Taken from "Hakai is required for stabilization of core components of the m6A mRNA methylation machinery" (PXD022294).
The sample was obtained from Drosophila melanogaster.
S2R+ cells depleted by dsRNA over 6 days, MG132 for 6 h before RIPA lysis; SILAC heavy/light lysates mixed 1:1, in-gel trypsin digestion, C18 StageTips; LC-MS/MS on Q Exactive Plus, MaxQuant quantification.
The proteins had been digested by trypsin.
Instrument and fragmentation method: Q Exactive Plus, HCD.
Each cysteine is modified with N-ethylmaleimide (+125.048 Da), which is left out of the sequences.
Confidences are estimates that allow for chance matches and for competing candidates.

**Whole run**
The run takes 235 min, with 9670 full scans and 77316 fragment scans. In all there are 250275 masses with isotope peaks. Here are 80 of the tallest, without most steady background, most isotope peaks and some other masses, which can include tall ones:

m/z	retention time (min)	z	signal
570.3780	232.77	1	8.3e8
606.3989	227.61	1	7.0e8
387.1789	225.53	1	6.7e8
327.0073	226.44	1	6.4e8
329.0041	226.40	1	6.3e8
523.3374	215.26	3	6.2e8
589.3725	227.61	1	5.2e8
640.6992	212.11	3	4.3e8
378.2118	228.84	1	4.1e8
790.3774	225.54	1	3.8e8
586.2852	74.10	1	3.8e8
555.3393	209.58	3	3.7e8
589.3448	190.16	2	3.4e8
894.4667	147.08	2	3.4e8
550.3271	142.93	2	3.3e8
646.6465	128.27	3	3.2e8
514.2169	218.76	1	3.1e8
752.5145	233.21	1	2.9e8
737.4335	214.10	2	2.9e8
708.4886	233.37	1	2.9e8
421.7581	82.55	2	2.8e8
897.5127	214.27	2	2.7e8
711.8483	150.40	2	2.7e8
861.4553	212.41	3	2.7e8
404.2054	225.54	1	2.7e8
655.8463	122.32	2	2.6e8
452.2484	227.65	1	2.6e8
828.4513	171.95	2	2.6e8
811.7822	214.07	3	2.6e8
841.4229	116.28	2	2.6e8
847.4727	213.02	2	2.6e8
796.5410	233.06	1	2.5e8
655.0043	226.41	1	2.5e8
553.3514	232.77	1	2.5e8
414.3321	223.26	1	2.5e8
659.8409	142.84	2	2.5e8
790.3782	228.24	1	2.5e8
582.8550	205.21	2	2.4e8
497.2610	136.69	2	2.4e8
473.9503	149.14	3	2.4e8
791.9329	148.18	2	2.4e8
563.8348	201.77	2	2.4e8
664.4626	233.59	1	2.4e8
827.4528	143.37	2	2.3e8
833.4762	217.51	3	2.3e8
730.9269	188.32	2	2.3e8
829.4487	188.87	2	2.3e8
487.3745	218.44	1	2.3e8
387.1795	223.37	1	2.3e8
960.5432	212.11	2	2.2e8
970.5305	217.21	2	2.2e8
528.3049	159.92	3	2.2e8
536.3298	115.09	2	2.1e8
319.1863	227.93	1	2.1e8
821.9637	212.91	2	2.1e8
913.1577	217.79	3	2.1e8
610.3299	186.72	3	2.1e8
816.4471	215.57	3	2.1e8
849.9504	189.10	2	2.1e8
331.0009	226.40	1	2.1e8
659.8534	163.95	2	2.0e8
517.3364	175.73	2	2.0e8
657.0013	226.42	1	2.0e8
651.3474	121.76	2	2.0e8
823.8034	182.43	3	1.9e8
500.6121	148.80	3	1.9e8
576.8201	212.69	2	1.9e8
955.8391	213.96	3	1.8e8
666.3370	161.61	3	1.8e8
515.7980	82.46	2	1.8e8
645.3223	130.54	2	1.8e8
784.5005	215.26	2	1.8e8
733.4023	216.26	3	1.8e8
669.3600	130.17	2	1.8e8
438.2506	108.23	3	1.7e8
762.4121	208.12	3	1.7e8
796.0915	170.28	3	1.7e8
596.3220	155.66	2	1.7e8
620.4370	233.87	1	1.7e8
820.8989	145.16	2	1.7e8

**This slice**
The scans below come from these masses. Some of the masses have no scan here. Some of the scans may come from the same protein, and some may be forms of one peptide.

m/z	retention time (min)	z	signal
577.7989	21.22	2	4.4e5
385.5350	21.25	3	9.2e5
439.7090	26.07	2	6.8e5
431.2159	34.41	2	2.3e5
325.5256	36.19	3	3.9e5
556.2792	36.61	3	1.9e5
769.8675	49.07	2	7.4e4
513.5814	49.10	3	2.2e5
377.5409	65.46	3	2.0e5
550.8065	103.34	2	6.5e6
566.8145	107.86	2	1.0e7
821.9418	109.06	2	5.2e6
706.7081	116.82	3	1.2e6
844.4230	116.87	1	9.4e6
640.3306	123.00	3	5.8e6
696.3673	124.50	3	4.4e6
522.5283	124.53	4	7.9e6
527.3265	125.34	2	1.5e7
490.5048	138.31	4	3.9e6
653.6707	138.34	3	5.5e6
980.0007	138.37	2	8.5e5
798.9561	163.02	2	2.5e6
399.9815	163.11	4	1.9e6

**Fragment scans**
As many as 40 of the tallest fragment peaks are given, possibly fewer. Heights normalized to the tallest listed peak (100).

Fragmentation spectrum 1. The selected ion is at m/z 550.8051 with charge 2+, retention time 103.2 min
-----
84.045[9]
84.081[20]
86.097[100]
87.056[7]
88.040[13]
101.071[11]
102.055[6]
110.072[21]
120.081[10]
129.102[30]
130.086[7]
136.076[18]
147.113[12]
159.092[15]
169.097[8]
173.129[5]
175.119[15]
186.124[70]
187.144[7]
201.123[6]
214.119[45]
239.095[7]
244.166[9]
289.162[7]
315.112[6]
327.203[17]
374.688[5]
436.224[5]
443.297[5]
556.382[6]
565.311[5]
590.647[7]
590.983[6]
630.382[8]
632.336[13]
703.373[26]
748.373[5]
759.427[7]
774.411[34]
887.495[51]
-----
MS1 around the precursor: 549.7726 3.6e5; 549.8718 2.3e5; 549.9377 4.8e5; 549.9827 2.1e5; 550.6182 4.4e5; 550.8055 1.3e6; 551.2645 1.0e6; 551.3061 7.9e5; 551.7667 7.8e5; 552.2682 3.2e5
Peak annotations: 86.10 imm. L/I, 186.12 a2, 887.50 y8, 214.12 b2, 774.41 y7, 703.37 y6, 327.20 b3, 175.12 y1, 632.34 y5, 84.05 imm. E-H2O, 87.06 a1, 289.16 y2, 102.06 imm. E
Peptide call: NVLAATLENR
Conf.: very strong, 99%
Alternative assignments: nothing close

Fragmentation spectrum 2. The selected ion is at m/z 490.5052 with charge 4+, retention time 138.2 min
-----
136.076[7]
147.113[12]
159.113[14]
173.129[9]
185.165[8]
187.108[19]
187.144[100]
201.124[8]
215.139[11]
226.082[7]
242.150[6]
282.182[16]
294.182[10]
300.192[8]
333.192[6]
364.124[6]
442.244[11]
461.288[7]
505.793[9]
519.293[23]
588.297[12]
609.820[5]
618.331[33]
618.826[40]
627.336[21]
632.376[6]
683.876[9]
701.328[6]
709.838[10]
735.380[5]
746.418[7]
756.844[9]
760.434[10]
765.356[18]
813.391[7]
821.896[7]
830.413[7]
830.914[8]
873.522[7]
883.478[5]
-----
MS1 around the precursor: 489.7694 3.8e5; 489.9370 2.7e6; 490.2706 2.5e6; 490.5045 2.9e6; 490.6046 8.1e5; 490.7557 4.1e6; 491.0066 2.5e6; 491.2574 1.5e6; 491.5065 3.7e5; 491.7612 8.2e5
Peak annotations: 765.36 y12-NH3²⁺, 282.18 b3-H2O, 588.30 y9²⁺, 147.11 y1, 442.24 y7²⁺, 709.84 y11²⁺, 173.13 a2, 201.12 b2, 830.91 y13²⁺+i, 300.19 b3, 746.42 y6, 830.41 y13²⁺, 136.08 imm. Y, 821.90 y13-NH3²⁺, 461.29 y3, 333.19 y2, 701.33 y11-NH3²⁺, 883.48 y7
Peptide call: LSVLQNEYEHAVDKWK
Conf.: very strong, 99%
Alternative assignments: nothing close
Likely also present: TIQDHLQLPQFK/3 at m/z 489.94, with 215.14 b2, 294.18 y2, 519.29 y4, 632.38 y5, 760.43 y6, 873.52 y7

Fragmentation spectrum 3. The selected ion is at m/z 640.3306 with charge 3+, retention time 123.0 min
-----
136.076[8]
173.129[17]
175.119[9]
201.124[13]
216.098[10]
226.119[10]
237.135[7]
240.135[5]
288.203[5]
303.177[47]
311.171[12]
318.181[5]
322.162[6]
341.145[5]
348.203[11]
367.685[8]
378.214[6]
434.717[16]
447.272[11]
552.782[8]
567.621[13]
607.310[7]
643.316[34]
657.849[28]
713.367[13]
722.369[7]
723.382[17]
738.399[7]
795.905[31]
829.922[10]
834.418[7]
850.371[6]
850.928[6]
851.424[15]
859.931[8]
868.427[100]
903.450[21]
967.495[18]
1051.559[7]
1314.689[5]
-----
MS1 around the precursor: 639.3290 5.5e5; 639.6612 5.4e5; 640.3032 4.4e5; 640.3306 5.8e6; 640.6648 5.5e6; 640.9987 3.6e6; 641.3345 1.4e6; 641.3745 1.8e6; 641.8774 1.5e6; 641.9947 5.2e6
Peak annotations: 868.43 y7, 303.18 y2, 643.32 y5, 795.91 y13²⁺, 657.85 y11²⁺, 903.45 y15²⁺, 967.50 y8, 173.13 a2, 434.72 y7²⁺, 851.42 y14-NH3²⁺, 201.12 b2, 713.37 y12-H2O²⁺, 311.17 b3-H2O, 447.27 int. PLHV, 348.20 int. PLH, 216.10 int. SQ, 226.12 int. PQ, 175.12 y1, 859.93 y14²⁺, 552.78 y9²⁺, 722.37 y12²⁺, 237.14 int. HV, 1051.56 b9, 850.93 y14-H2O²⁺, 322.16 y5²⁺, 1314.69 y11, 341.15 int. PQD
Peptide call: LSQFEPLHVPQPQDQR
Conf.: very strong, 99%
Alternative assignments: nothing close

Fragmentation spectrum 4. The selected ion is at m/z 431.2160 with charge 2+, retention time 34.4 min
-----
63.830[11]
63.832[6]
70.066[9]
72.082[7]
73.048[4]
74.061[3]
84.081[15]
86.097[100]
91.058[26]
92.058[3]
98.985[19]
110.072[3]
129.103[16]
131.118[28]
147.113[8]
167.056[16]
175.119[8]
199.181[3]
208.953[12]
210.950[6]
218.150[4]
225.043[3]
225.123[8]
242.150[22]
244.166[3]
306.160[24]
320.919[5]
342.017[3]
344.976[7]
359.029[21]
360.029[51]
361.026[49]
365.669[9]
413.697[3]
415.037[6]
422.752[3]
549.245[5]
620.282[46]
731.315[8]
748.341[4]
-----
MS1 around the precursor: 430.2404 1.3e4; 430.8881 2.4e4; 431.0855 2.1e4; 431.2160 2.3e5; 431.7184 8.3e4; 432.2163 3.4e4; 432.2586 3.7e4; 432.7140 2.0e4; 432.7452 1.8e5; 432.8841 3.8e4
Peak annotations: 86.10 imm. L/I, 620.28 y5, 306.16 y2, 242.15 b2, 365.67 y6-H2O²⁺, 731.32 y6-NH3, 225.12 b2-NH3, 175.12 y1, 549.25 y4, 748.34 y6
Peptide call: LQAQDMR
Conf.: very strong, 99%
Alternative assignments: nothing close

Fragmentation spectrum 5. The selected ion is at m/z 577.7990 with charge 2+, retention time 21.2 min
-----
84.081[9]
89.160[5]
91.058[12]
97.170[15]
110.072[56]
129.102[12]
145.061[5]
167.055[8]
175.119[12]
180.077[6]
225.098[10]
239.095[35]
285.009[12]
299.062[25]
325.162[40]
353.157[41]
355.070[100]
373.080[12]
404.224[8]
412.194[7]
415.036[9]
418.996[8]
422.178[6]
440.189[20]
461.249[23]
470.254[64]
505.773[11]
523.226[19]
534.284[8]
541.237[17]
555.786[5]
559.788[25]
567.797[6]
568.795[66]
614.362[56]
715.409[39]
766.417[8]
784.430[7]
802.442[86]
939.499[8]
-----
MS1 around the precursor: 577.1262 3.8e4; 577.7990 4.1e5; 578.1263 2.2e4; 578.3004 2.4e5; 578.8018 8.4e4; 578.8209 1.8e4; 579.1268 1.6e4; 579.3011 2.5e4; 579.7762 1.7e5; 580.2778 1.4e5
Peak annotations: 802.44 y7, 568.80 p-H2O²⁺, 470.25 y8²⁺, 110.07 imm. H, 614.36 y5, 353.16 b4, 325.16 a4, 715.41 y6, 461.25 y8-H2O²⁺, 440.19 b5, 523.23 b6-H2O, 541.24 b6, 175.12 y1, 505.77 y9²⁺, 225.10 int. HS, 404.22 y3, 534.28 y10²⁺, 939.50 y8, 412.19 a5, 784.43 y7-H2O, 422.18 b5-H2O, 145.06 b2
Peptide call: SGAHSTPITQR
Conf.: very strong, 99%
Alternative assignments: nothing close

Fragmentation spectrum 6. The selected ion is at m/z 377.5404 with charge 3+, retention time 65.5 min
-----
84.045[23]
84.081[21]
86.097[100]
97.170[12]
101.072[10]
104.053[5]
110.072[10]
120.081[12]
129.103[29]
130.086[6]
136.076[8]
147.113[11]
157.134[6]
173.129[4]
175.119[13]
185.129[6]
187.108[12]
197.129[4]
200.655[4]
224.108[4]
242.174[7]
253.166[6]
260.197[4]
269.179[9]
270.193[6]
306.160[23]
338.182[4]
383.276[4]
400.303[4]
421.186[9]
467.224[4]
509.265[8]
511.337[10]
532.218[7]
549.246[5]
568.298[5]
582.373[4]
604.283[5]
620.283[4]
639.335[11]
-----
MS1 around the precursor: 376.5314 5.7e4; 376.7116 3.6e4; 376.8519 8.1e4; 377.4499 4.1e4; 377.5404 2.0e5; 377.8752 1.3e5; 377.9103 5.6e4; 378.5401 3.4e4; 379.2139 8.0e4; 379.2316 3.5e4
Against scan 4, the neutral mass is about 269.18 Da heavier. Shared peaks include scan 4's y1, y2, y4 and y5. Moved by the same mass: scan 4's b2 to 511.34 (b4 here).
Peak annotations: 86.10 imm. L/I, 84.05 imm. Q-NH3, 306.16 y2, 175.12 y1, 101.07 imm. Q, 511.34 b4, 421.19 y3, 509.27 y8²⁺, 532.22 y4-NH3, 253.17 b2-NH3, 270.19 b2, 549.25 y4, 104.05 imm. M, 582.37 b5, 383.28 b3, 620.28 y5
Peptide call: LRLQAQDMR
Conf.: very strong, 99%
Alternative assignments: nothing close

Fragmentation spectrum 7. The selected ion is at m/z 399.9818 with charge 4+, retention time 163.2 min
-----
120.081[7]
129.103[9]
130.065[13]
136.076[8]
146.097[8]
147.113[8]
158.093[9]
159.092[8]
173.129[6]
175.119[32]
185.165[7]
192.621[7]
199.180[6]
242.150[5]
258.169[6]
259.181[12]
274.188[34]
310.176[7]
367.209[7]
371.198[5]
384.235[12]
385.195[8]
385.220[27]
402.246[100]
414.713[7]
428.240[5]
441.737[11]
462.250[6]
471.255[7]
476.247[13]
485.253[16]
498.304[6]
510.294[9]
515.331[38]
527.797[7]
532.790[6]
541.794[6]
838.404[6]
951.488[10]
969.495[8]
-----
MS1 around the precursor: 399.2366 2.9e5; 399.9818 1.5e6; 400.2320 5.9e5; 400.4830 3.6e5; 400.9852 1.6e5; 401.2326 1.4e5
Peak annotations: 402.25 y3, 515.33 y4, 274.19 y2, 175.12 y1, 385.22 y3-NH3, 485.25 b8²⁺, 476.25 b8-H2O²⁺, 384.24 y3-H2O, 441.74 b7²⁺, 951.49 b8-H2O, 158.09 y1-NH3, 159.09 imm. W, 969.50 b8, 385.20 b6²⁺, 532.79 b9-H2O²⁺, 258.17 y4²⁺, 498.30 y4-NH3, 541.79 b9²⁺, 242.15 int. LQ
Peptide call: M[Oxidation]KHAWVLSLLQVR
Conf.: very strong, 99%
Alternative assignments: nothing close

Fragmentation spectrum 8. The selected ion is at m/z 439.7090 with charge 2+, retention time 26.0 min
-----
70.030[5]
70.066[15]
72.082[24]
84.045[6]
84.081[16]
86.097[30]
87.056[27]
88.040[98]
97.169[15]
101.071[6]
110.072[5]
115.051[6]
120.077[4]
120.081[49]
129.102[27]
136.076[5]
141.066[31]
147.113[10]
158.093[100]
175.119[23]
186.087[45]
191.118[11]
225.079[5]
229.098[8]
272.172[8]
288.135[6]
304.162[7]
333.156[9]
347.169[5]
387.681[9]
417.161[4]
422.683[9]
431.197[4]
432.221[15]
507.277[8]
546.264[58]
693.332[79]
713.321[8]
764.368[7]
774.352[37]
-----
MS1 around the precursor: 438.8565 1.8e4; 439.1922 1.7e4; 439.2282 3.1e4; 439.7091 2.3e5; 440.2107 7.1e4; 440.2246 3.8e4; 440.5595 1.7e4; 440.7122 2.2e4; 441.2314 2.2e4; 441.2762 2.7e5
Peak annotations: 158.09 a2, 693.33 y5, 546.26 y4, 120.08 imm. F, 186.09 b2, 87.06 a1, 175.12 y1, 432.22 y3, 333.16 b3, 304.16 y2, 764.37 y6, 84.05 imm. E-H2O, 101.07 imm. Q, 347.17 y5²⁺, 431.20 p-NH3²⁺
Peptide call: NAFNQER
Conf.: very strong, 99%
Alternative assignments: nothing close

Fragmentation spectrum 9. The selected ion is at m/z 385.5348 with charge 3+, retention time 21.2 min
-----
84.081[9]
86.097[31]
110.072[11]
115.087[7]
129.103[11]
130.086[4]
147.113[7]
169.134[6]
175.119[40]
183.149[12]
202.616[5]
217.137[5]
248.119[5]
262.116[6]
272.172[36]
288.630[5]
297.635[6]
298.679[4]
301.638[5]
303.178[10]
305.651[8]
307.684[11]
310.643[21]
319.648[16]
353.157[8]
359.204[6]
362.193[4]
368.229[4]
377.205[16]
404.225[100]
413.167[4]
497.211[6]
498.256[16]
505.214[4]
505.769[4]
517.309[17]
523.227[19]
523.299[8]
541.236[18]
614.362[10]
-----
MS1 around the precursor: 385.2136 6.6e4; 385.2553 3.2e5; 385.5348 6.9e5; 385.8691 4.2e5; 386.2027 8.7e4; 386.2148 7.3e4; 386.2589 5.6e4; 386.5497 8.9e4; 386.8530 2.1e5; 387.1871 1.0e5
Same neutral mass as scan 5, in a different charge state and at about the same time. Recurring here: that scan's b4, b6, y1, y3, y5 and y9²⁺.
Peak annotations: 404.23 y3, 175.12 y1, 86.10 imm. L/I, 310.64 b7-H2O²⁺, 523.23 b6-H2O, 541.24 b6, 517.31 y4, 319.65 b7²⁺, 110.07 imm. H, 307.68 y5²⁺, 303.18 y2, 614.36 y5, 353.16 b4, 262.12 b6-H2O²⁺, 202.62 y3²⁺, 505.77 y9²⁺, 298.68 y5-H2O²⁺
Peptide call: SGAHSTPITQR
Conf.: very strong, 99%
Alternative assignments: nothing close

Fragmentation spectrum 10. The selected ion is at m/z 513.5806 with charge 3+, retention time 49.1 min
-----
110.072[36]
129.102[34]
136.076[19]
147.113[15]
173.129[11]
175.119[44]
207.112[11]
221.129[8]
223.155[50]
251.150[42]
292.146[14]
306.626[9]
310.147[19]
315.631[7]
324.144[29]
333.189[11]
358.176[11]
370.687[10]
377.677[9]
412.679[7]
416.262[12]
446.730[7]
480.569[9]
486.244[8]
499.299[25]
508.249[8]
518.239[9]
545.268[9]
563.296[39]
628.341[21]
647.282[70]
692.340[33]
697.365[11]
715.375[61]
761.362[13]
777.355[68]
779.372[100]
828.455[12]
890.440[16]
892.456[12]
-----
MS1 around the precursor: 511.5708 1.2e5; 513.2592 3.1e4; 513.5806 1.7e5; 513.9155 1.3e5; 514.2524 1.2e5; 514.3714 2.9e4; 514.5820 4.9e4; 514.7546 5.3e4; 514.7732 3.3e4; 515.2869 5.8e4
Peak annotations: 779.37 y6, 647.28 b5, 715.38 y6-CH4SO, 175.12 y1, 563.30 y4, 692.34 y5, 324.14 b5²⁺, 499.30 y4-CH4SO, 628.34 y5-CH4SO, 761.36 y6-H2O, 416.26 y3, 892.46 y7, 828.46 y7-CH4SO, 518.24 b4, 446.73 y7²⁺, 315.63 b5-NH3²⁺
Peptide call: M[Oxidation]KQNELSEM[Oxidation]QIR
Conf.: very strong, 98%
Alternative assignments: nothing close

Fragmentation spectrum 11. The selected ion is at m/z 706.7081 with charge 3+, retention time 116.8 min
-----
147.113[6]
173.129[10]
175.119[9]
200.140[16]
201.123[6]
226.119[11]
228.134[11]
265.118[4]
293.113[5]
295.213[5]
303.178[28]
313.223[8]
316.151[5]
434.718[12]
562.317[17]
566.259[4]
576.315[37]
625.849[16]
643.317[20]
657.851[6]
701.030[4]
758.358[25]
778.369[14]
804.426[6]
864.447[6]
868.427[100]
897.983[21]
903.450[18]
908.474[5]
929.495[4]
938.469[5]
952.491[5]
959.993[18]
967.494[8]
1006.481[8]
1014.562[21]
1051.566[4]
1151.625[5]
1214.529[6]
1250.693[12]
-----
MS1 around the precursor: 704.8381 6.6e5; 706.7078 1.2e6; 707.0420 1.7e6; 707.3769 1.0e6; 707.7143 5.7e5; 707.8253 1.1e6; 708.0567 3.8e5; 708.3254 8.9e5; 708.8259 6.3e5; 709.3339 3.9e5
Against scan 3, this peptide measures about 199.13 Da heavier. Shared peaks include that scan's y1, y2, y5, y7, y7²⁺, y8, y11²⁺ and y15²⁺. Moved by the same mass: that scan's b9 to 1250.69 (b11 here).
Peak annotations: 868.43 y7, 576.32 b10²⁺, 303.18 y2, 1014.56 b9, 643.32 y5, 903.45 y15²⁺, 959.99 y16²⁺, 625.85 b11²⁺, 200.14 b2, 434.72 y7²⁺, 1250.69 b11, 226.12 int. PQ, 173.13 int. LS-CO, 175.12 y1, 967.49 y8, 313.22 b3, 201.12 int. LS, 804.43 b7, 657.85 y11²⁺, 908.47 b16²⁺, 295.21 b3-H2O, 1151.63 b10, 566.26 int. PQPQD, 701.03 p-NH3³⁺
Peptide call: AKLSQFEPLHVPQPQDQR
Conf.: very strong, 99%
Alternative assignments: nothing close

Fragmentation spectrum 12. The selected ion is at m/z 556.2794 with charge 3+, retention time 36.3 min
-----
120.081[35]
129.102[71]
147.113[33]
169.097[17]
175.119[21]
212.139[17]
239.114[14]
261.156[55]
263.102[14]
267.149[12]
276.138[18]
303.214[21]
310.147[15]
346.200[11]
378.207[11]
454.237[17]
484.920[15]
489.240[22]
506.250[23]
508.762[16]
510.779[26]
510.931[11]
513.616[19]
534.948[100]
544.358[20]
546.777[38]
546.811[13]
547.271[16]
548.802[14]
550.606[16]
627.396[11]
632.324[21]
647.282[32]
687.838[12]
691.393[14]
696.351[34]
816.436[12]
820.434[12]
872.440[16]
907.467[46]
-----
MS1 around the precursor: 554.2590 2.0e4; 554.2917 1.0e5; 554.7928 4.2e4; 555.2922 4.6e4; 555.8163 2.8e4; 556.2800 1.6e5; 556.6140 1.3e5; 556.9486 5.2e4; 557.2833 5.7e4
Compared with scan 10, this peptide measures about 128.10 Da heavier. The peaks in common include that scan's b5. Moved by the same mass: scan 10's y1 to 303.21 (y2 here), y3 to 544.36 (y4 here), y4 to 691.39 (y5 here), y5 to 820.43 (y6 here), y6 to 907.47 (y7 here).
Peak annotations: 534.95 p-CH4SO³⁺, 129.10 y1-H2O, 907.47 y7, 696.35 y11²⁺, 147.11 y1, 647.28 b5, 510.78 y8²⁺, 303.21 y2, 632.32 y10²⁺, 544.36 y4, 276.14 b2, 454.24 y7²⁺, 212.14 b2-CH4SO, 550.61 p-NH3³⁺, 691.39 y5, 687.84 y11-NH3²⁺, 820.43 y6, 346.20 y5²⁺, 627.40 y5-CH4SO
Peptide call: M[Oxidation]KQNELSEM[Oxidation]QIRK
Conf.: very strong, 99%
Alternative assignments: nothing close

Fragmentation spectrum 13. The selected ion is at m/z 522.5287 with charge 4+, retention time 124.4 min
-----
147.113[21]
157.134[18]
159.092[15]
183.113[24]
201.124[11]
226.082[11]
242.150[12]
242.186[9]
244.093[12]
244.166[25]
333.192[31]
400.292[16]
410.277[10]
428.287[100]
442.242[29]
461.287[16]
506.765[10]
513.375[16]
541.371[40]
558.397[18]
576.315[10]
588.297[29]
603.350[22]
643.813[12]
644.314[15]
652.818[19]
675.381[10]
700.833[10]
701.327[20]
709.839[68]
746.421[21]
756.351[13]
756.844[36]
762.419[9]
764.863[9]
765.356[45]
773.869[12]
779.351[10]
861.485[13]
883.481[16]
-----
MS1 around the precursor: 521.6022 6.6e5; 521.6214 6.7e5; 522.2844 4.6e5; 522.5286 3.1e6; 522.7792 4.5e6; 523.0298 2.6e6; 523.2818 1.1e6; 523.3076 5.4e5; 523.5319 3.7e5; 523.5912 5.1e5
Compared with scan 2, the neutral mass is about 128.09 Da heavier. The peaks in common include that scan's y1, y2, y3, y6, y7, y7²⁺, y9²⁺ and y11²⁺. Moved by the same mass: scan 2's b3 to 428.29 (b4 here).
Peak annotations: 428.29 b4, 709.84 y11²⁺, 765.36 y12-NH3²⁺, 541.37 b5, 333.19 y2, 588.30 y9²⁺, 442.24 y7²⁺, 183.11 int. LS-H2O, 147.11 y1, 746.42 y6, 701.33 y11-NH3²⁺, 652.82 y10²⁺, 883.48 y7, 513.38 a5, 400.29 a4, 461.29 y3, 644.31 y10-H2O²⁺+i, 159.09 imm. W, 244.09 int. NE, 643.81 y10-H2O²⁺, 242.15 int. LQ, 773.87 y12²⁺, 201.12 int. LS, 226.08 int. NE-H2O, 675.38 y5, 576.32 y4, 700.83 y11-H2O²⁺, 410.28 b4-H2O, 506.77 y8²⁺, 764.86 y12-H2O²⁺, 242.19 b2
Peptide call: KLSVLQNEYEHAVDKWK
Conf.: very strong, 99%
Alternative assignments: nothing close

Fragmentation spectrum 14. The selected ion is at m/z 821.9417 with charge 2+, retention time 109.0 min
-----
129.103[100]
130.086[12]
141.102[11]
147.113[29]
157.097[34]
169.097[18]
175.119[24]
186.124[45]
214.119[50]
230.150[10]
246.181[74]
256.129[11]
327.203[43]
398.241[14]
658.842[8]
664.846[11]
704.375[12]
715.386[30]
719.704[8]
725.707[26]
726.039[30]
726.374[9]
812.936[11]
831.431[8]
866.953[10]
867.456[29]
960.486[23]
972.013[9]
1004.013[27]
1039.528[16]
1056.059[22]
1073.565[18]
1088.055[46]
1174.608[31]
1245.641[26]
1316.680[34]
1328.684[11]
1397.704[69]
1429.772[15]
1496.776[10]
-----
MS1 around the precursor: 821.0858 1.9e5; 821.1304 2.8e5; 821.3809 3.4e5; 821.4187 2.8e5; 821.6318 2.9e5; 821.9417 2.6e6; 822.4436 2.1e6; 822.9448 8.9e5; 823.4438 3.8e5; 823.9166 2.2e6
Relative to scan 1, the neutral mass is about 542.27 Da heavier. Shared peaks include scan 1's b2 and b3. Moved by the same mass: scan 1's y2 to 831.43 (y7 here), y5 to 1174.61 (y10 here), y6 to 1245.64 (y11 here), y7 to 1316.68 (y12 here), y8 to 1429.77 (y13 here).
Peak annotations: 129.10 y1-H2O, 246.18 y2, 1397.70 b13, 214.12 b2, 186.12 a2, 327.20 b3, 1316.68 y12, 1174.61 y10, 715.39 y13²⁺, 147.11 y1, 1245.64 y11, 960.49 y8, 1073.57 y9, 1429.77 y13, 398.24 b4, 130.09 y1-NH3, 812.94 p-H2O²⁺, 1496.78 b14, 658.84 y12²⁺, 831.43 y7
Peptide call: NVLAATLENREADVK
Conf.: very strong, 99%
Alternative assignments: nothing close

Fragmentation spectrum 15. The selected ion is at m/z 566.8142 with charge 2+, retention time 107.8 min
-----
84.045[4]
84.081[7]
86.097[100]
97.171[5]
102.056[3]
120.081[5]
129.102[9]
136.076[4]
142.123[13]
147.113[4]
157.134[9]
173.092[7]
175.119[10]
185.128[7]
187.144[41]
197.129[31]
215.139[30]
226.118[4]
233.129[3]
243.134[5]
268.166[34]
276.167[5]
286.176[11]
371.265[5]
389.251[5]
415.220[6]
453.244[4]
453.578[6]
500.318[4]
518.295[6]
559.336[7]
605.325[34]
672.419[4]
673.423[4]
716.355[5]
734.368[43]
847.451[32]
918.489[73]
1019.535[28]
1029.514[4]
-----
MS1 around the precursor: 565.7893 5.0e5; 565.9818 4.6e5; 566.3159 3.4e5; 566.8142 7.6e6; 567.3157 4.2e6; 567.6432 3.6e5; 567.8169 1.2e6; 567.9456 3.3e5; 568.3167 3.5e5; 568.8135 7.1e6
Peak annotations: 86.10 imm. L/I, 918.49 y8, 734.37 y6, 187.14 a2, 268.17 b3-H2O, 605.33 y5, 847.45 y7, 197.13 b2-H2O, 215.14 b2, 1019.54 y9, 286.18 b3, 175.12 y1, 157.13 int. AL-CO, 185.13 int. AL, 173.09 int. TA, 518.30 y4, 415.22 y7-H2O²⁺, 389.25 y3, 276.17 y2, 716.36 y6-H2O, 243.13 int. LE, 84.05 imm. E-H2O, 102.06 imm. E
Peptide call: ITALESELTR
Conf.: very strong, 99%
Alternative assignments: nothing close

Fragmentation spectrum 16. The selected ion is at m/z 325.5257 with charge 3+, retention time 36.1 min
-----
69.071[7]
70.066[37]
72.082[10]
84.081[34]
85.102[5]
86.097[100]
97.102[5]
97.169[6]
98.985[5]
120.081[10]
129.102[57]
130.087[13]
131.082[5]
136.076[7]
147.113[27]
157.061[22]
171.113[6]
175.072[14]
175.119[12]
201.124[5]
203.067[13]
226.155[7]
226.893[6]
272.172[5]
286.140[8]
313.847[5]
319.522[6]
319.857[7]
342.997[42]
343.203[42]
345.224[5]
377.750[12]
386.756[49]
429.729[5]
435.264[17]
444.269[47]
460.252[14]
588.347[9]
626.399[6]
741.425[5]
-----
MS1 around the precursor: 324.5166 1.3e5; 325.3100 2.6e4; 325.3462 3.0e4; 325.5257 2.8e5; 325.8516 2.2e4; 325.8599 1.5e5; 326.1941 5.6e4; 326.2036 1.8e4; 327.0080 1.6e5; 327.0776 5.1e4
Peak annotations: 86.10 imm. L/I, 129.10 y1-H2O, 386.76 y6²⁺, 444.27 y7²⁺, 84.08 imm. K-NH3, 147.11 y1, 435.26 y7-H2O²⁺, 175.07 a2, 130.09 y1-NH3, 203.07 b2, 377.75 y6-H2O²⁺, 319.86 p-H2O³⁺+i, 319.52 p-H2O³⁺
Peptide call: SDLRDKLK
Conf.: strong, 90%
Alternative assignments: nothing close

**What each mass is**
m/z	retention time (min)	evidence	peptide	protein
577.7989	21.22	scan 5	SGAHSTPITQR	DCTN1-p150
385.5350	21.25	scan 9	SGAHSTPITQR	DCTN1-p150
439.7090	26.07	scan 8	NAFNQER	DCTN1-p150
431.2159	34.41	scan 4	LQAQDMR	DCTN1-p150
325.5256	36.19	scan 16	SDLRDKLK	DCTN1-p150
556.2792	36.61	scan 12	M[Oxidation]KQNELSEM[Oxidation]QIRK	DCTN1-p150
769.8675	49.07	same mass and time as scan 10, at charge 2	M[Oxidation]KQNELSEM[Oxidation]QIR	DCTN1-p150
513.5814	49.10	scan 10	M[Oxidation]KQNELSEM[Oxidation]QIR	DCTN1-p150
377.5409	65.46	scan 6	LRLQAQDMR	DCTN1-p150
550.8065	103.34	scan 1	NVLAATLENR	DCTN1-p150
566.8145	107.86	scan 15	ITALESELTR	DCTN1-p150
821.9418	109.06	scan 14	NVLAATLENREADVK	DCTN1-p150
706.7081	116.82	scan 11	AKLSQFEPLHVPQPQDQR	DCTN1-p150
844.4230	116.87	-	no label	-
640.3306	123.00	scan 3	LSQFEPLHVPQPQDQR	DCTN1-p150
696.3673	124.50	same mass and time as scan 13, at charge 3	KLSVLQNEYEHAVDKWK	DCTN1-p150
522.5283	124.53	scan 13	KLSVLQNEYEHAVDKWK	DCTN1-p150
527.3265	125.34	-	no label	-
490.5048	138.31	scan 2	LSVLQNEYEHAVDKWK	DCTN1-p150
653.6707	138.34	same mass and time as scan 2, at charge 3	LSVLQNEYEHAVDKWK	DCTN1-p150
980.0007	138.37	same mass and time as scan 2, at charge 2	LSVLQNEYEHAVDKWK	DCTN1-p150
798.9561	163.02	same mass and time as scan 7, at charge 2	M[Oxidation]KHAWVLSLLQVR	DCTN1-p150
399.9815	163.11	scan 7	M[Oxidation]KHAWVLSLLQVR	DCTN1-p150

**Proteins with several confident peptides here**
- Scans 1, 2, 3, 4, 5, 6, 7, 8, 9, 10, 11, 12, 13, 14, 15 and 16: 15 peptides of Dynactin subunit 1 (DCTN1-p150, P13496). These scans cover residues 958-968, 980-994, 1002-1014, 1020-1036, 1072-1079, 1135-1141 and 1145-1194 of its 1265 residues.